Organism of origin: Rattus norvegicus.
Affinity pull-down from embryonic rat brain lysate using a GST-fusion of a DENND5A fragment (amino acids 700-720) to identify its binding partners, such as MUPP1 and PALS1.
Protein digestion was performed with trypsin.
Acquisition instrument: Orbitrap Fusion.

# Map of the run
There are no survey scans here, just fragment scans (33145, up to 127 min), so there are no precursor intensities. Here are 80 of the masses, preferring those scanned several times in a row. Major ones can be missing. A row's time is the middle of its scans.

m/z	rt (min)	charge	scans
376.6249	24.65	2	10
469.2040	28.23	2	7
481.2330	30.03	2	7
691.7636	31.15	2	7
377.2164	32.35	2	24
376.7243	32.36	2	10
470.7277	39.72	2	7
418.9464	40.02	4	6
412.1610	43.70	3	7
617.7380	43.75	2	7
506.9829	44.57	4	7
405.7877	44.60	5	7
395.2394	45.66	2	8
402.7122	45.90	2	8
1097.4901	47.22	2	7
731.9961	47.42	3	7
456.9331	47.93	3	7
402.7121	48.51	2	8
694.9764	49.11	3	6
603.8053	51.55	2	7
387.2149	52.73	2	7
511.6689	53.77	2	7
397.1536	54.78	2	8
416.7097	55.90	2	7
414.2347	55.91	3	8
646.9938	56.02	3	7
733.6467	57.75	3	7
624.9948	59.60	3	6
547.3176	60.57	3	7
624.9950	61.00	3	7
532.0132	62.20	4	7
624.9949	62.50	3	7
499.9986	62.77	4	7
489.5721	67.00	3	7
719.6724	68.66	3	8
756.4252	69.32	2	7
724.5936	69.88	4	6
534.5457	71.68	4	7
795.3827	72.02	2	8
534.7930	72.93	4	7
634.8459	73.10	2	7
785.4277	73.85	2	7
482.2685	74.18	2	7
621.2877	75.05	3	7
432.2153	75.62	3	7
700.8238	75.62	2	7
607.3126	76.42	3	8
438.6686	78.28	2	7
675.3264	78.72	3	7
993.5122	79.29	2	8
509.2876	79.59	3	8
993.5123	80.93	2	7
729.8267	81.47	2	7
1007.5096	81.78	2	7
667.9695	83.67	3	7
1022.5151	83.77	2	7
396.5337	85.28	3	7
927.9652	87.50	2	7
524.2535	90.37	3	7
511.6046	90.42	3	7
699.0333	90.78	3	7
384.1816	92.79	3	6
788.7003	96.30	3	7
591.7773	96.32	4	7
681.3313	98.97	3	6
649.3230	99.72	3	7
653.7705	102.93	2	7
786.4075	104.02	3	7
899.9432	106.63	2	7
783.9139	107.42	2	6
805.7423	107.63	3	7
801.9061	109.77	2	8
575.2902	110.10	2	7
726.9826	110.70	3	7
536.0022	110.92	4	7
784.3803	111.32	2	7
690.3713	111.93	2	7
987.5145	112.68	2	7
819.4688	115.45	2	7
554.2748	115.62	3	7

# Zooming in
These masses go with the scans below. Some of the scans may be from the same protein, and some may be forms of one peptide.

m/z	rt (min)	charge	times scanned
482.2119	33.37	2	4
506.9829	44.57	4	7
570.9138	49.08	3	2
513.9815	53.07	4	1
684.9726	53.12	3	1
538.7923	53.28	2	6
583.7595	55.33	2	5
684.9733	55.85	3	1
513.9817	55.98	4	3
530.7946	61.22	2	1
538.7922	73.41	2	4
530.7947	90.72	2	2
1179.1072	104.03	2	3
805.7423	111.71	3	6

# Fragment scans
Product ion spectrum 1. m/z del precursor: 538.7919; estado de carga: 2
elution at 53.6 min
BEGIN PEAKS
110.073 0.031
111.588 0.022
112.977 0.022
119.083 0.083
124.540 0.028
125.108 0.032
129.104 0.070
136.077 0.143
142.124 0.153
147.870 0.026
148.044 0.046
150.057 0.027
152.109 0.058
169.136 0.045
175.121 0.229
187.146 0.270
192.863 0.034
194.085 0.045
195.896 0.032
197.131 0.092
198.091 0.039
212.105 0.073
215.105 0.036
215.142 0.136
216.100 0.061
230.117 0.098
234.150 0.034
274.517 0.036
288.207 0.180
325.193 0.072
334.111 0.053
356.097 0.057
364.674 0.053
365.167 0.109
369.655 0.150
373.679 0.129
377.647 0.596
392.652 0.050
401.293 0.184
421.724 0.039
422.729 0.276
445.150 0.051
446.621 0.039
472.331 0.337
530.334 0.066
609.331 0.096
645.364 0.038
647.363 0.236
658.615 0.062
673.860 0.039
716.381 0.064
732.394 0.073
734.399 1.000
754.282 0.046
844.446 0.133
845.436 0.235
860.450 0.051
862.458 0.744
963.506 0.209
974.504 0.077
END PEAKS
First choice: LTQS(+27.99)M(+15.99)AIIR
Probability correct: 90%
Annotation:
* 175.121 = y1
* 187.146 = a2
* 197.131 = b2-H2O
* 212.105 = int TQ-H2O
* 215.142 = b2
* 230.117 = int TQ
* 288.207 = y2
* 325.193 = b3-H2O
* 334.111 = int S(+27.99)M(+15.99)A
* 401.293 = y3
* 422.729 = y7-H2O++
* 472.331 = y4
* 716.381 = y6-H2O
* 734.399 = y6
* 844.446 = y7-H2O
* 845.436 = y7-NH3
* 862.458 = y7
* 963.506 = y8

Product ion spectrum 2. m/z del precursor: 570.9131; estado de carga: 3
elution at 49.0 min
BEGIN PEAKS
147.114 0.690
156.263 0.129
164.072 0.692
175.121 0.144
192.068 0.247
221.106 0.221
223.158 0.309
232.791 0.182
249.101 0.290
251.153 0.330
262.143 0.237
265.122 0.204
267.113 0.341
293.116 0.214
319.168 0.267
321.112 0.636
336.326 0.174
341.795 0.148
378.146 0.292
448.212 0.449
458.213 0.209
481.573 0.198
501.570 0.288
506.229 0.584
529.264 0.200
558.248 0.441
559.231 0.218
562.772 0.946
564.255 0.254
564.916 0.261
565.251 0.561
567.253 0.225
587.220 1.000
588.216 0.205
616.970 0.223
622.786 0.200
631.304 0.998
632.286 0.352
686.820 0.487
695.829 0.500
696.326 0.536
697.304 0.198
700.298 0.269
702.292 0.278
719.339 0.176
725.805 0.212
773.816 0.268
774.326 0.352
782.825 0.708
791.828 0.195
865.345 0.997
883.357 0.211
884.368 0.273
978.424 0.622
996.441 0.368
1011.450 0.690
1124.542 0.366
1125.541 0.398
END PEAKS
First choice: (+27.99)-YEEHLYERDEGDK
Probability correct: 90%
Annotation:
* 147.114 = y1
* 164.072 = a1
* 192.068 = b1
* 223.158 = int HL-CO
* 249.101 = int EH-H2O
* 251.153 = int HL
* 262.143 = y2
* 267.113 = int EH
* 293.116 = a2
* 319.168 = y3
* 321.112 = b2
* 448.212 = y4
* 506.229 = y8++
* 562.772 = y9++
* 564.916 = precursor-H2O+++
* 565.251 = precursor-NH3+++
* 587.220 = b4
* 622.786 = y10-NH3++
* 631.304 = y10++
* 686.820 = y11-H2O++
* 695.829 = y11++
* 696.326 = y11++ 13C
* 700.298 = b5
* 719.339 = y6
* 773.816 = b12-H2O++
* 782.825 = b12++
* 1011.450 = y8
* 1124.542 = y9
* 1125.541 = y9 13C

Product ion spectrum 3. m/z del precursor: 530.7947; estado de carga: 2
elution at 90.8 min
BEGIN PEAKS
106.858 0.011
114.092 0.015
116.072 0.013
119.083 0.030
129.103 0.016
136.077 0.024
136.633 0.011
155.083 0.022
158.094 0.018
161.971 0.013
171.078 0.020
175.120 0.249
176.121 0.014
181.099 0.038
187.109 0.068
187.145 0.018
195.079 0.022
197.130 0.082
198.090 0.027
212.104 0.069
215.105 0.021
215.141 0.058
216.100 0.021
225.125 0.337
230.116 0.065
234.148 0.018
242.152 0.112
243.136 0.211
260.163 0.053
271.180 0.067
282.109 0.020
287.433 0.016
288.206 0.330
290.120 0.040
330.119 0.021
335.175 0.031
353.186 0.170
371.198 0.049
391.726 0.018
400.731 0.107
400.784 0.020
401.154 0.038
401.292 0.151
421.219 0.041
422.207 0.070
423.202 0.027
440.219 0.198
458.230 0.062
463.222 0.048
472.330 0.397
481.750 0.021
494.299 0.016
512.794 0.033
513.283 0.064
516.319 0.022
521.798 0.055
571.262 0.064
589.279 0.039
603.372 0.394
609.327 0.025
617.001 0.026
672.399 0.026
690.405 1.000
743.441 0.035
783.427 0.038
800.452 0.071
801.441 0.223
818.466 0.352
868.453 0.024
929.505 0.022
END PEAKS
Relative to scan 1, this peptide measures about 15.99 Da lighter. Recurring here: scan 1's y1, y2, y3 and y4.
First choice: (+27.99)-LTQSMAIIR
Probability correct: 80%
Runners-up: LT(+27.99)QSMAIIR, probability 10%
These differ only in where the modification sits.
Annotation for the leading candidate:
* 114.092 = a1
* 158.094 = y1-NH3
* 175.120 = y1
* 198.090 = int QS-H2O
* 212.104 = int TQ-H2O
* 215.141 = a2
* 216.100 = int QS
* 225.125 = b2-H2O
* 230.116 = int TQ
* 243.136 = b2
* 271.180 = y2-NH3
* 288.206 = y2
* 290.120 = int SMA
* 353.186 = b3-H2O
* 371.198 = b3
* 400.731 = y7-H2O++
* 401.292 = y3
* 440.219 = b4-H2O
* 458.230 = b4
* 472.330 = y4
* 521.798 = precursor-H2O++
* 571.262 = b5-H2O
* 603.372 = y5
* 672.399 = y6-H2O
* 690.405 = y6
* 800.452 = y7-H2O
* 801.441 = y7-NH3
* 818.466 = y7

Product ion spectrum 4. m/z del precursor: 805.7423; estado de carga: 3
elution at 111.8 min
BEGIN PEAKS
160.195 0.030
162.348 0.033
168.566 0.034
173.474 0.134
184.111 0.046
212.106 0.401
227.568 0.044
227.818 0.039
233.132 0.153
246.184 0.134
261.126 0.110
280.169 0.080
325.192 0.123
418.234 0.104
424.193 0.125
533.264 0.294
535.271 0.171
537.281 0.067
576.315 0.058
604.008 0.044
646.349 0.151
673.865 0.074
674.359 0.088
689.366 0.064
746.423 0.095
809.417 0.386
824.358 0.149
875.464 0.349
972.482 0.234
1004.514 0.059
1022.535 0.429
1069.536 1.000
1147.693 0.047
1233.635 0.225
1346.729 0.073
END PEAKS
First choice: K(+58.01)FELGLEFPNLPYYIDGDVK
Probability correct: 70%
Runners-up: another sequence or form, probability 30%
Annotation:
* 184.111 = int PN-CO
* 212.106 = int PN
* 233.132 = int PY-CO
* 246.184 = y2
* 261.126 = int PY
* 325.192 = int PNL
* 418.234 = y4
* 424.193 = int PYY
* 533.264 = y5
* 535.271 = y9++
* 537.281 = int LPYY
* 576.315 = b4
* 646.349 = y6
* 673.865 = b11++
* 746.423 = b6
* 809.417 = y7
* 875.464 = b7
* 972.482 = y8
* 1022.535 = b8
* 1069.536 = y9
* 1233.635 = b10
* 1346.729 = b11

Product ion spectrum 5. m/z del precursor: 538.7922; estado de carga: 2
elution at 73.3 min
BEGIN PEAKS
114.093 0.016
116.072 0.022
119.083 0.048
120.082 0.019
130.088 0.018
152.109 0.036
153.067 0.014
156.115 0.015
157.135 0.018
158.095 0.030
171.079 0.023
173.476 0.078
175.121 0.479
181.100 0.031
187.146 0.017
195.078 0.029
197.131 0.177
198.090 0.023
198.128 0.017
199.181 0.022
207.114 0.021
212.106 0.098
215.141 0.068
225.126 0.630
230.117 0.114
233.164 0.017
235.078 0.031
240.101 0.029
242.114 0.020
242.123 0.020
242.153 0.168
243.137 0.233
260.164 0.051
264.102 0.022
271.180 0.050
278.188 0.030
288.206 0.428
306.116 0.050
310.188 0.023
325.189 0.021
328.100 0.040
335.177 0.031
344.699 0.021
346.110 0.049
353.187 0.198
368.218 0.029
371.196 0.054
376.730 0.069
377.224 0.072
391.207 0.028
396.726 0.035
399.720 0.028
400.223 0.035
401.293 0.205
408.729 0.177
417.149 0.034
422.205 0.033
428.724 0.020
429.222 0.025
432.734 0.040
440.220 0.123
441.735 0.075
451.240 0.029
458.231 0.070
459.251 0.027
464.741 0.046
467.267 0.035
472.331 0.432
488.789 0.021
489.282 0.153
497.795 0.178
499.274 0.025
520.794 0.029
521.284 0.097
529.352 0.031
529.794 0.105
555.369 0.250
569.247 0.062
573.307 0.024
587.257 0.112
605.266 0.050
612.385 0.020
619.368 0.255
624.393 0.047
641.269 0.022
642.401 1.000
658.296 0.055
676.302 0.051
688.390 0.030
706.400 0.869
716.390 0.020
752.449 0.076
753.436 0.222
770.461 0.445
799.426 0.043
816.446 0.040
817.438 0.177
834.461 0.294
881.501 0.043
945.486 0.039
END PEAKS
Same precursor as scan 1, but 20 min later. A modification may sit on another residue here, which would move the fragments between the two sites. The peaks in common include scan 1's y1, y2, y3 and y4.
First choice: (+27.99)-LTQSM(+15.99)AIIR
Probability correct: 85%
Runners-up: another sequence or form, probability 15%
Annotation:
* 114.093 = a1
* 158.095 = y1-NH3
* 175.121 = y1
* 212.106 = int TQ-H2O
* 215.141 = a2
* 225.126 = b2-H2O
* 230.117 = int TQ
* 235.078 = int SM(+15.99)
* 243.137 = b2
* 271.180 = y2-NH3
* 278.188 = y5-CH4SO++
* 288.206 = y2
* 306.116 = int SM(+15.99)A
* 310.188 = y5++
* 344.699 = y6-H2O++
* 353.187 = b3-H2O
* 371.196 = b3
* 401.293 = y3
* 408.729 = y7-H2O++
* 440.220 = b4-H2O
* 458.231 = b4
* 459.251 = y8-H2O++
* 472.331 = y4
* 529.794 = precursor-H2O++
* 555.369 = y5-CH4SO
* 587.257 = b5-H2O
* 605.266 = b5
* 619.368 = y5
* 642.401 = y6-CH4SO
* 658.296 = b6-H2O
* 676.302 = b6
* 688.390 = y6-H2O
* 706.400 = y6
* 770.461 = y7-CH4SO
* 816.446 = y7-H2O
* 817.438 = y7-NH3
* 834.461 = y7

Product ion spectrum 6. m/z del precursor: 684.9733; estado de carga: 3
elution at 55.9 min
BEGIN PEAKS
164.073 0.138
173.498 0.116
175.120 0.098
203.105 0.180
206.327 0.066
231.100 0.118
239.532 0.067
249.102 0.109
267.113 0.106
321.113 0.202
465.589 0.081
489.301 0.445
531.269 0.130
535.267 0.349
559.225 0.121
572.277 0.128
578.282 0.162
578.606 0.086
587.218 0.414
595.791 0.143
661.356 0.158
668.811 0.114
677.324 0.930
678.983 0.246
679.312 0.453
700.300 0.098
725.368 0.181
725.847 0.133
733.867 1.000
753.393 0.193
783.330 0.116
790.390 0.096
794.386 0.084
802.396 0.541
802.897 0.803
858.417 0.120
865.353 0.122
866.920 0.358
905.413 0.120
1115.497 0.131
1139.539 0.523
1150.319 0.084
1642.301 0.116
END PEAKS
Compared with scan 2, the neutral mass is about 342.18 Da heavier. Recurring here: scan 2's b2, b4 and b5. Shifted by that mass, divided by the ion's charge: that scan's y1 to 489.301 (y3 here), y3 to 661.356 (y5 here), y4 to 790.390 (y6 here), y8++ to 677.324 (y10++ here), y9++ to 733.867 (y11++ here).
First choice: (+27.99)-YEEHLYERDEGDKWR
Probability correct: 80%
Runners-up: another sequence or form, probability 20%
Annotation:
* 164.073 = a1
* 175.120 = y1
* 249.102 = int EH-H2O
* 267.113 = int EH
* 321.113 = b2
* 489.301 = y3
* 531.269 = y8++
* 535.267 = y12+++
* 559.225 = a4
* 578.282 = y13+++
* 587.218 = b4
* 595.791 = y9++
* 661.356 = y5
* 668.811 = y10-NH3++
* 677.324 = y10++
* 678.983 = precursor-H2O+++
* 679.312 = precursor-NH3+++
* 700.300 = b5
* 733.867 = y11++
* 790.390 = y6
* 802.396 = y12++
* 802.897 = y12++ 13C
* 866.920 = y13++

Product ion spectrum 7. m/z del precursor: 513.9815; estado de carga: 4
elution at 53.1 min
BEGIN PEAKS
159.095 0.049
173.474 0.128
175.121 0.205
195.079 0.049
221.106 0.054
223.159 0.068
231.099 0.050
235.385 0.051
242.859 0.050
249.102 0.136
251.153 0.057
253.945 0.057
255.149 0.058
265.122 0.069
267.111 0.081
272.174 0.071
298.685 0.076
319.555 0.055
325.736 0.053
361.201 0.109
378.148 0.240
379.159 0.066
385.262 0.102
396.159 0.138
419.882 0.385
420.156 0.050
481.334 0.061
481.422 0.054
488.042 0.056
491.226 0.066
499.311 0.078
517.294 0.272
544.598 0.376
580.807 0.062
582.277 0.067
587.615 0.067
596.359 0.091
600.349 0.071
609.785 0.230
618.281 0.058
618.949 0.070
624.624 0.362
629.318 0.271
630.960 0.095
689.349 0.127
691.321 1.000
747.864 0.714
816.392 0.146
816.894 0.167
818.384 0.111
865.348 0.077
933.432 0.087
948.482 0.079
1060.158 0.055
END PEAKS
First choice: YEEHLYERDEGDK(+27.99)WR
Probability correct: 90%
Annotation:
* 159.095 = imm W
* 175.121 = y1
* 223.159 = int HL-CO
* 249.102 = int EH-H2O
* 251.153 = int HL
* 265.122 = a2
* 267.111 = int EH
* 361.201 = y2
* 378.148 = int EEH-H2O
* 396.159 = int EEH
* 517.294 = y3
* 544.598 = y12+++
* 587.615 = y13+++
* 609.785 = y9++
* 618.281 = b9++
* 689.349 = y5
* 691.321 = y10++
* 747.864 = y11++
* 816.392 = y12++
* 816.894 = y12++ 13C
* 818.384 = y6
* 933.432 = y7

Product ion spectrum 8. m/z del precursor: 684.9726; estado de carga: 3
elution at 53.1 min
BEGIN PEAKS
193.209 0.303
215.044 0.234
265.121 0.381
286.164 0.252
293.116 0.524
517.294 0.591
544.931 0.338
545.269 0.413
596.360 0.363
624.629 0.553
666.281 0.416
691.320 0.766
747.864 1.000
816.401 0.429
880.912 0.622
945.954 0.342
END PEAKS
First choice: YEEHLYERDEGDK(+27.99)WR
Probability correct: 40%
Runners-up: another sequence or form, probability 60%
Annotation:
* 265.121 = a2
* 293.116 = b2
* 517.294 = y3
* 545.269 = y8++
* 691.320 = y10++
* 747.864 = y11++
* 816.401 = y12++
* 880.912 = y13++

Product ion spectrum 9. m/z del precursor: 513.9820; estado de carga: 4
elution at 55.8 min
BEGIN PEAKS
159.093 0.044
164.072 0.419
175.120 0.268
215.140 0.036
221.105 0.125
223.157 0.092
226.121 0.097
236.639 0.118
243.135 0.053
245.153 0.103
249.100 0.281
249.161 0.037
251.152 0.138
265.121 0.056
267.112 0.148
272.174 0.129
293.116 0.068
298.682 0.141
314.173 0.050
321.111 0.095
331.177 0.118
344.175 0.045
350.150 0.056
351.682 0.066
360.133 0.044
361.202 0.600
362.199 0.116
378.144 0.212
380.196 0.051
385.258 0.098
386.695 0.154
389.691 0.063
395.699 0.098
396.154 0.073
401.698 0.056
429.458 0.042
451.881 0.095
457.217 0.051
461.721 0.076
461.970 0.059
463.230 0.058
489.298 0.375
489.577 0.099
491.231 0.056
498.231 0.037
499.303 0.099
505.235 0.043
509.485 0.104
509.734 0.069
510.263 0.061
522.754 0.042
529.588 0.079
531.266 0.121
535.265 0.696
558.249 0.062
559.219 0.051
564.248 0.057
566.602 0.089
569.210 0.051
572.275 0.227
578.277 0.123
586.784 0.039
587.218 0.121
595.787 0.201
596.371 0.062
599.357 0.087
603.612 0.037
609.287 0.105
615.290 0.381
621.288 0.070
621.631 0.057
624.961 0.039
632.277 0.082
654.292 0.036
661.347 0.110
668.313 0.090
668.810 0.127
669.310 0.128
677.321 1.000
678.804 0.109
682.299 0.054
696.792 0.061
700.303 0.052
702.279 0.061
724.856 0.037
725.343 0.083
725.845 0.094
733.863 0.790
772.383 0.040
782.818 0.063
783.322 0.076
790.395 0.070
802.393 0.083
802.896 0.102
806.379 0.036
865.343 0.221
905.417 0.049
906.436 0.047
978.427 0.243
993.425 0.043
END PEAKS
Against scan 2, the neutral mass is about 342.18 Da heavier. Recurring here: scan 2's b2, b4, b5 and b12++. Shifted by that mass, divided by the ion's charge: that scan's y1 to 489.298 (y3 here), y3 to 661.347 (y5 here), y4 to 790.395 (y6 here), y8++ to 677.321 (y10++ here), y9++ to 733.863 (y11++ here).
First choice: (+27.99)-YEEHLYERDEGDKWR
Probability correct: 80%
Runners-up: another sequence or form, probability 20%
Annotation:
* 159.093 = imm W
* 164.072 = a1
* 175.120 = y1
* 223.157 = int HL-CO
* 236.639 = y3-NH3++
* 245.153 = y3++
* 249.100 = int EH-H2O
* 251.152 = int HL
* 267.112 = int EH
* 293.116 = a2
* 321.111 = b2
* 331.177 = y5++
* 344.175 = y2-NH3
* 361.202 = y2
* 378.144 = int EEH-H2O
* 380.196 = int EHL
* 386.695 = y6-H2O++
* 395.699 = y6++
* 396.154 = int EEH
* 401.698 = y12++++
* 451.881 = y10+++
* 489.298 = y3
* 489.577 = y11+++
* 509.485 = precursor-H2O++++
* 509.734 = precursor-NH3++++
* 522.754 = y8-NH3++
* 531.266 = y8++
* 535.265 = y12+++
* 559.219 = a4
* 564.248 = int YERD
* 569.210 = b4-H2O
* 578.277 = y13+++
* 586.784 = y9-H2O++
* 587.218 = b4
* 595.787 = y9++
* 621.288 = y14+++
* 632.277 = b9++
* 661.347 = y5
* 668.313 = y10-H2O++
* 668.810 = y10-NH3++
* 669.310 = y10-NH3++ 13C
* 677.321 = y10++
* 696.792 = b10++
* 700.303 = b5
* 724.856 = y11-H2O++
* 725.343 = y11-NH3++
* 725.845 = y11-NH3++ 13C
* 733.863 = y11++
* 772.383 = y6-H2O
* 782.818 = b12++
* 783.322 = b12++ 13C
* 790.395 = y6
* 802.393 = y12++
* 802.896 = y12++ 13C
* 905.417 = y7

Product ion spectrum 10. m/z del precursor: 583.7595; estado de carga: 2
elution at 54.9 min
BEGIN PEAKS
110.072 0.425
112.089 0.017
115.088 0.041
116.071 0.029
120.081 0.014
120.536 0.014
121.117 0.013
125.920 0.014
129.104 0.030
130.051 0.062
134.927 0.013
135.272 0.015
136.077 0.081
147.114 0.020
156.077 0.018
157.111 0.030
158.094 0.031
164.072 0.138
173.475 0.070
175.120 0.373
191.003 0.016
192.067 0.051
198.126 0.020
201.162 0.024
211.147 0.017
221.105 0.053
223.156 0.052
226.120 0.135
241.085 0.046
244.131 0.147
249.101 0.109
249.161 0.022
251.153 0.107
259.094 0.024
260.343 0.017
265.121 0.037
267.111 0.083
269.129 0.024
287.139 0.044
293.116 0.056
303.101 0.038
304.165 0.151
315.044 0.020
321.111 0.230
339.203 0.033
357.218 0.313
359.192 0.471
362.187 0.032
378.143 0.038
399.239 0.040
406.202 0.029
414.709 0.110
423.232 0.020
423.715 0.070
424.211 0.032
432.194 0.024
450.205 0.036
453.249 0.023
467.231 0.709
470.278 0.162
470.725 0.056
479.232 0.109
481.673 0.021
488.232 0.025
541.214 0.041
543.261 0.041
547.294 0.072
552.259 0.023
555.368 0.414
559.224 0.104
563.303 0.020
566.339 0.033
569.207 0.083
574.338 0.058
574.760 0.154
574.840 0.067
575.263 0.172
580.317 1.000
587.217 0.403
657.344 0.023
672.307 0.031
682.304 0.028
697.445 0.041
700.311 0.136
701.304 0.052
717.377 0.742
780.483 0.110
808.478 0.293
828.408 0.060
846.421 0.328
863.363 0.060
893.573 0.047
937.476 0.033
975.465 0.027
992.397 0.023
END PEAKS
Against scan 2, this peptide measures about 544.21 Da lighter. Shared peaks include scan 2's b1, b2 and b4. Shifted by that mass, divided by the ion's charge: that scan's y6 to 175.120 (y1 here), y8 to 467.231 (y3 here), y9 to 580.317 (y4 here), y10++ to 359.192 (y5++ here), y11++ to 423.715 (y6++ here).
First choice: (+27.99)-YEEHLYER
Probability correct: 90%
Annotation:
* 110.072 = imm H
* 112.089 = imm R-NH3
* 136.077 = imm Y
* 157.111 = y1-H2O
* 158.094 = y1-NH3
* 164.072 = a1
* 175.120 = y1
* 192.067 = b1
* 223.156 = int HL-CO
* 241.085 = int EE-H2O
* 249.101 = int EH-H2O
* 251.153 = int HL
* 259.094 = int EE
* 267.111 = int EH
* 287.139 = y2-NH3
* 293.116 = a2
* 303.101 = b2-H2O
* 304.165 = y2
* 321.111 = b2
* 359.192 = y5++
* 406.202 = int LYE
* 414.709 = y6-H2O++
* 423.715 = y6++
* 450.205 = y3-NH3
* 467.231 = y3
* 479.232 = y7-H2O++
* 488.232 = y7++
* 543.261 = int EHLY
* 559.224 = a4
* 569.207 = b4-H2O
* 574.760 = precursor-H2O++
* 575.263 = precursor-H2O++ 13C
* 580.317 = y4
* 587.217 = b4
* 717.377 = y5
* 828.408 = y6-H2O
* 846.421 = y6
* 863.363 = b6
* 975.465 = y7

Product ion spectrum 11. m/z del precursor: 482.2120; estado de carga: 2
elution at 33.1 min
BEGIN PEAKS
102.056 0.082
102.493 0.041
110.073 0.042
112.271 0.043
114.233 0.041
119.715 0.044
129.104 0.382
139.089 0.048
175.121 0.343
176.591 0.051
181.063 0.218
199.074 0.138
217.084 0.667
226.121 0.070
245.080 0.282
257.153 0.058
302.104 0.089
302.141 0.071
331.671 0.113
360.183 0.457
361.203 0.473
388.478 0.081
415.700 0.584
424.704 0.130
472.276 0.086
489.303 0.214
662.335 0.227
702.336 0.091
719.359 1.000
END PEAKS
First choice: unknown

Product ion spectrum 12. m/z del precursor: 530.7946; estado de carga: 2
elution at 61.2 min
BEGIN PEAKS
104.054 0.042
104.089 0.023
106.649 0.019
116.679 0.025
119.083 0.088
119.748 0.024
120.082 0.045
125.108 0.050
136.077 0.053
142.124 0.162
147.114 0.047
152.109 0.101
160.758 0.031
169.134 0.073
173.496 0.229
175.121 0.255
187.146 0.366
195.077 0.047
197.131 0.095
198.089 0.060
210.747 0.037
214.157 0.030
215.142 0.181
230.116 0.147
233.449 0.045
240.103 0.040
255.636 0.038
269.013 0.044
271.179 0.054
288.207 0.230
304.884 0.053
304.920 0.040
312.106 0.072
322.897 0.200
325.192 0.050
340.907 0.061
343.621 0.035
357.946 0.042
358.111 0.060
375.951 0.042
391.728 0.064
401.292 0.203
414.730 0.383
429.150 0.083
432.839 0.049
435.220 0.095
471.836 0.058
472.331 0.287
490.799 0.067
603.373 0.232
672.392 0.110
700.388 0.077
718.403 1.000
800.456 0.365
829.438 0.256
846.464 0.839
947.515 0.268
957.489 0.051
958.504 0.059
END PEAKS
Against scan 1, the neutral mass is about 15.99 Da lighter. Shared peaks include scan 1's b2, y1, y2, y3 and y4. Shifted by that mass: scan 1's y6 to 718.403, y7 to 846.464, y8 to 947.515.
First choice: LTQS(+27.99)MAIIR
Probability correct: 90%
Annotation:
* 104.054 = imm M
* 175.121 = y1
* 187.146 = a2
* 197.131 = b2-H2O
* 215.142 = b2
* 230.116 = int TQ
* 271.179 = y2-NH3
* 288.207 = y2
* 325.192 = b3-H2O
* 401.292 = y3
* 414.730 = y7-H2O++
* 472.331 = y4
* 603.373 = y5
* 700.388 = y6-H2O
* 718.403 = y6
* 829.438 = y7-NH3
* 846.464 = y7
* 947.515 = y8

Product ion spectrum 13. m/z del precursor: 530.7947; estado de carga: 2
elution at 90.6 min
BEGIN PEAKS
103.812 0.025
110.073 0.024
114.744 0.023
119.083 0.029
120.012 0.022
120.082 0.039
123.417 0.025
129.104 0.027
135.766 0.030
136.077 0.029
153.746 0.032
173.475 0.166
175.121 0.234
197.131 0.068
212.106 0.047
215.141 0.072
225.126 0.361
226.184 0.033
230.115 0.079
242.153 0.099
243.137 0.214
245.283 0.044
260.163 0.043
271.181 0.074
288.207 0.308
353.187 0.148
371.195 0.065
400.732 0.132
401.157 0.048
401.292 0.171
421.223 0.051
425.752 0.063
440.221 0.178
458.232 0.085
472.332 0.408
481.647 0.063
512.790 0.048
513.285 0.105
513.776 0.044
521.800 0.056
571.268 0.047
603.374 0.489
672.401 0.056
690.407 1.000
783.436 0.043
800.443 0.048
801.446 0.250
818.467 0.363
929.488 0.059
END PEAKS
The same precursor as scan 12, but 29 min later. A modification may sit on another residue here, which would move the fragments between the two sites. The peaks in common include that scan's y1, y2, y3, y4 and y5.
First choice: (+27.99)-LTQSMAIIR
Probability correct: 90%
Annotation:
* 175.121 = y1
* 212.106 = int TQ-H2O
* 215.141 = a2
* 225.126 = b2-H2O
* 230.115 = int TQ
* 243.137 = b2
* 271.181 = y2-NH3
* 288.207 = y2
* 353.187 = b3-H2O
* 371.195 = b3
* 400.732 = y7-H2O++
* 401.292 = y3
* 440.221 = b4-H2O
* 458.232 = b4
* 472.332 = y4
* 521.800 = precursor-H2O++
* 571.268 = b5-H2O
* 603.374 = y5
* 672.401 = y6-H2O
* 690.407 = y6
* 801.446 = y7-NH3
* 818.467 = y7

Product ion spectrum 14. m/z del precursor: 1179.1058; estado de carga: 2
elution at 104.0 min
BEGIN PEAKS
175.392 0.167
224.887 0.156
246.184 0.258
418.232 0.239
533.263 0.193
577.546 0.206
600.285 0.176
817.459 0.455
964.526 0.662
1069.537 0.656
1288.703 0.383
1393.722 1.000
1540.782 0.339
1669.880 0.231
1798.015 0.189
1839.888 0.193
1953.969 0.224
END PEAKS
First choice: KFELGLEFPNLPYYIDGDVK
Probability correct: 90%
Annotation:
* 246.184 = y2
* 418.232 = y4
* 533.263 = y5
* 817.459 = b7
* 964.526 = b8
* 1069.537 = y9
* 1288.703 = b11
* 1393.722 = y12
* 1540.782 = y13

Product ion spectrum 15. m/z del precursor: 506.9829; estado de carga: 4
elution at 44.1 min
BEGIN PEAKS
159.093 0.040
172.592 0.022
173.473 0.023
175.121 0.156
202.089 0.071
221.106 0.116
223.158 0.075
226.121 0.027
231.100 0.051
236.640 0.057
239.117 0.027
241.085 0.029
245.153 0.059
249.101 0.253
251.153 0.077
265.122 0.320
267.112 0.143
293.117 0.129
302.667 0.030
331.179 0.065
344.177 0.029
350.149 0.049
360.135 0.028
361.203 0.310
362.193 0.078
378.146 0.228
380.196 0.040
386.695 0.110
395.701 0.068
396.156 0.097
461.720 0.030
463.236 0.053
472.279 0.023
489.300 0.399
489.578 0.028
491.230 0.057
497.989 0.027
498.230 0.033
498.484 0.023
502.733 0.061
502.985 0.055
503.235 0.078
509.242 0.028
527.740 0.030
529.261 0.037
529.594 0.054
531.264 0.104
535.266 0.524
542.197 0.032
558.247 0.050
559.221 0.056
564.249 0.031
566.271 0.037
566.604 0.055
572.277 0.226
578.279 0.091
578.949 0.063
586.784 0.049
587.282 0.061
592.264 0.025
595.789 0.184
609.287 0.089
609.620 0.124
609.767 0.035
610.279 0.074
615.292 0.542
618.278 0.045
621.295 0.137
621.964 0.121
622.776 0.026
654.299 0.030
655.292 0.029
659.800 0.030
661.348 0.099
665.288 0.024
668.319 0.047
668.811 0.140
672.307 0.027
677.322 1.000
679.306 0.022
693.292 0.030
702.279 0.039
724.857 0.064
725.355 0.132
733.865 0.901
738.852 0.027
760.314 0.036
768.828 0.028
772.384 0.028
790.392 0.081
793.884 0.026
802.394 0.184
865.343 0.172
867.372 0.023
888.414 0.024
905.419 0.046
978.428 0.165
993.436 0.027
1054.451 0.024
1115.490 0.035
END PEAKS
Against scan 7, the neutral mass is about 27.99 Da lighter. The peaks in common include that scan's b9++, y1 and y2. Shifted by that mass, divided by the ion's charge: scan 7's y3 to 489.300, y5 to 661.348, y6 to 790.392, y7 to 905.419, y9++ to 595.789.
First choice: YEEHLYERDEGDKWR
Probability correct: 99%
Annotation:
* 159.093 = imm W
* 172.592 = y2-NH3++
* 175.121 = y1
* 223.158 = int HL-CO
* 236.640 = y3-NH3++
* 239.117 = int EH-CO
* 245.153 = y3++
* 249.101 = int EH-H2O
* 251.153 = int HL
* 265.122 = a2
* 267.112 = int EH
* 293.117 = b2
* 302.667 = y4++
* 331.179 = y5++
* 344.177 = y2-NH3
* 361.203 = y2
* 378.146 = int EEH-H2O
* 380.196 = int EHL
* 386.695 = y6-H2O++
* 395.701 = y6++
* 396.156 = int EEH
* 489.300 = y3
* 489.578 = y11+++
* 502.733 = precursor-NH3++++
* 502.985 = precursor-NH3++++ 13C
* 503.235 = precursor-NH3++++ 13C2
* 509.242 = int EEHL
* 531.264 = y8++
* 535.266 = y12+++
* 559.221 = b4
* 564.249 = int YERD
* 578.279 = y13+++
* 586.784 = y9-H2O++
* 587.282 = y9-H2O++ 13C
* 595.789 = y9++
* 609.767 = b9-NH3++
* 618.278 = b9++
* 621.295 = y14+++
* 654.299 = b5-H2O
* 661.348 = y5
* 668.319 = y10-H2O++
* 668.811 = y10-NH3++
* 672.307 = b5
* 677.322 = y10++
* 724.857 = y11-H2O++
* 725.355 = y11-NH3++
* 733.865 = y11++
* 760.314 = b12-NH3++
* 768.828 = b12++
* 772.384 = y6-H2O
* 790.392 = y6
* 793.884 = y12-NH3++
* 802.394 = y12++
* 905.419 = y7

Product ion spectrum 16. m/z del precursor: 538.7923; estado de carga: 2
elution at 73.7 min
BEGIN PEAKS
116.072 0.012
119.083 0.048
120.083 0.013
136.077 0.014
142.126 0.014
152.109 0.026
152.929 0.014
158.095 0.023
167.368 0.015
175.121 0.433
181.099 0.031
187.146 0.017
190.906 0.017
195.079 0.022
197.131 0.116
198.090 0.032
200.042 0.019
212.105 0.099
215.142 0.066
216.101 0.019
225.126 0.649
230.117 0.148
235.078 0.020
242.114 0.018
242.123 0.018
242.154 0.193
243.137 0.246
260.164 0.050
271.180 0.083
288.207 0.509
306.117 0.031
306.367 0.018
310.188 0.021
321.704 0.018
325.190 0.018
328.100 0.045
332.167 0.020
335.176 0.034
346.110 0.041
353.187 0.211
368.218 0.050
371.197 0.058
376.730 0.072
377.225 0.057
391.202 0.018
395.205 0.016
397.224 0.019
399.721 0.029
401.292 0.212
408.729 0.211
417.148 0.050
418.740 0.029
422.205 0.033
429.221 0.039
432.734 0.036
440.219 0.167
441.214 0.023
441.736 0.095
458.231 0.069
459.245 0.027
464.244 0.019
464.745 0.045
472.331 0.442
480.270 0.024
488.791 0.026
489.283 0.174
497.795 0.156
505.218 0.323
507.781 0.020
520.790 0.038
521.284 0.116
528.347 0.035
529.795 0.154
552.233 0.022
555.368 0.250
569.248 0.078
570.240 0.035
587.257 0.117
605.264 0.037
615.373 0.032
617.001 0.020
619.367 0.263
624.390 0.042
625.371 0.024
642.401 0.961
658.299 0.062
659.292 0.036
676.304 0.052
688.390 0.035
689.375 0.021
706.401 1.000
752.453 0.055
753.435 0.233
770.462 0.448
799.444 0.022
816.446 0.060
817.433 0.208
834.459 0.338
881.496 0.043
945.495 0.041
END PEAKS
Same precursor as scan 5 and at about the same time. Recurring here: scan 5's y1, y2, y3, y4, y5, y5++, y6 and y7.
First choice: (+27.99)-LTQSM(+15.99)AIIR
Probability correct: 85%
Runners-up: LT(+27.99)QSM(+15.99)AIIR, probability 5%
These differ only in where the modification sits.
Annotation for the leading candidate:
* 158.095 = y1-NH3
* 175.121 = y1
* 198.090 = int QS-H2O
* 212.105 = int TQ-H2O
* 215.142 = a2
* 216.101 = int QS
* 225.126 = b2-H2O
* 230.117 = int TQ
* 235.078 = int SM(+15.99)
* 243.137 = b2
* 271.180 = y2-NH3
* 288.207 = y2
* 306.117 = int SM(+15.99)A
* 310.188 = y5++
* 332.167 = int M(+15.99)AI
* 353.187 = b3-H2O
* 371.197 = b3
* 401.292 = y3
* 408.729 = y7-H2O++
* 440.219 = b4-H2O
* 458.231 = b4
* 472.331 = y4
* 529.795 = precursor-H2O++
* 555.368 = y5-CH4SO
* 587.257 = b5-H2O
* 605.264 = b5
* 619.367 = y5
* 642.401 = y6-CH4SO
* 658.299 = b6-H2O
* 676.304 = b6
* 688.390 = y6-H2O
* 689.375 = y6-NH3
* 706.401 = y6
* 770.462 = y7-CH4SO
* 816.446 = y7-H2O
* 817.433 = y7-NH3
* 834.459 = y7

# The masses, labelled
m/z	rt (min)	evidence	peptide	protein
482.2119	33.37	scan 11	not assigned	-
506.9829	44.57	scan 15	YEEHLYERDEGDKWR	Glutathione S-transferase class-mu 26 kDa isozyme (P08515)
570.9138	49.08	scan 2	(+27.99)-YEEHLYERDEGDK	Glutathione S-transferase class-mu 26 kDa isozyme (P08515)
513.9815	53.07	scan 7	YEEHLYERDEGDK(+27.99)WR	Glutathione S-transferase class-mu 26 kDa isozyme (P08515)
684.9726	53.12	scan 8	YEEHLYERDEGDK(+27.99)WR (only a guess)	Glutathione S-transferase class-mu 26 kDa isozyme (P08515), if the peptide is right
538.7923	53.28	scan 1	LTQS(+27.99)M(+15.99)AIIR	Glutathione S-transferase class-mu 26 kDa isozyme (P08515)
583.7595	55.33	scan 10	(+27.99)-YEEHLYER	Glutathione S-transferase class-mu 26 kDa isozyme (P08515)
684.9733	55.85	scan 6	(+27.99)-YEEHLYERDEGDKWR (uncertain)	Glutathione S-transferase class-mu 26 kDa isozyme (P08515), if the peptide is right
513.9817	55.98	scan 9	(+27.99)-YEEHLYERDEGDKWR (uncertain)	Glutathione S-transferase class-mu 26 kDa isozyme (P08515), if the peptide is right
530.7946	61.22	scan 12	LTQS(+27.99)MAIIR	Glutathione S-transferase class-mu 26 kDa isozyme (P08515)
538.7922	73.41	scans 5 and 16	(+27.99)-LTQSM(+15.99)AIIR	Glutathione S-transferase class-mu 26 kDa isozyme (P08515)
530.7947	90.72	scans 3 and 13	(+27.99)-LTQSMAIIR	Glutathione S-transferase class-mu 26 kDa isozyme (P08515)
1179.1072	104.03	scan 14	KFELGLEFPNLPYYIDGDVK	Glutathione S-transferase class-mu 26 kDa isozyme (P08515)
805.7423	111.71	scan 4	K(+58.01)FELGLEFPNLPYYIDGDVK (uncertain)	Glutathione S-transferase class-mu 26 kDa isozyme (P08515), if the peptide is right

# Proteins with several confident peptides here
- Scans 1, 2, 3, 5, 7, 10, 12, 13, 14, 15 and 16: 5 peptides of Glutathione S-transferase class-mu 26 kDa isozyme (P08515, Schistosoma japonicum). These scans cover residues 28-42 and 45-73 of its 218 residues. Scans 4, 6, 8 and 9 may belong here too.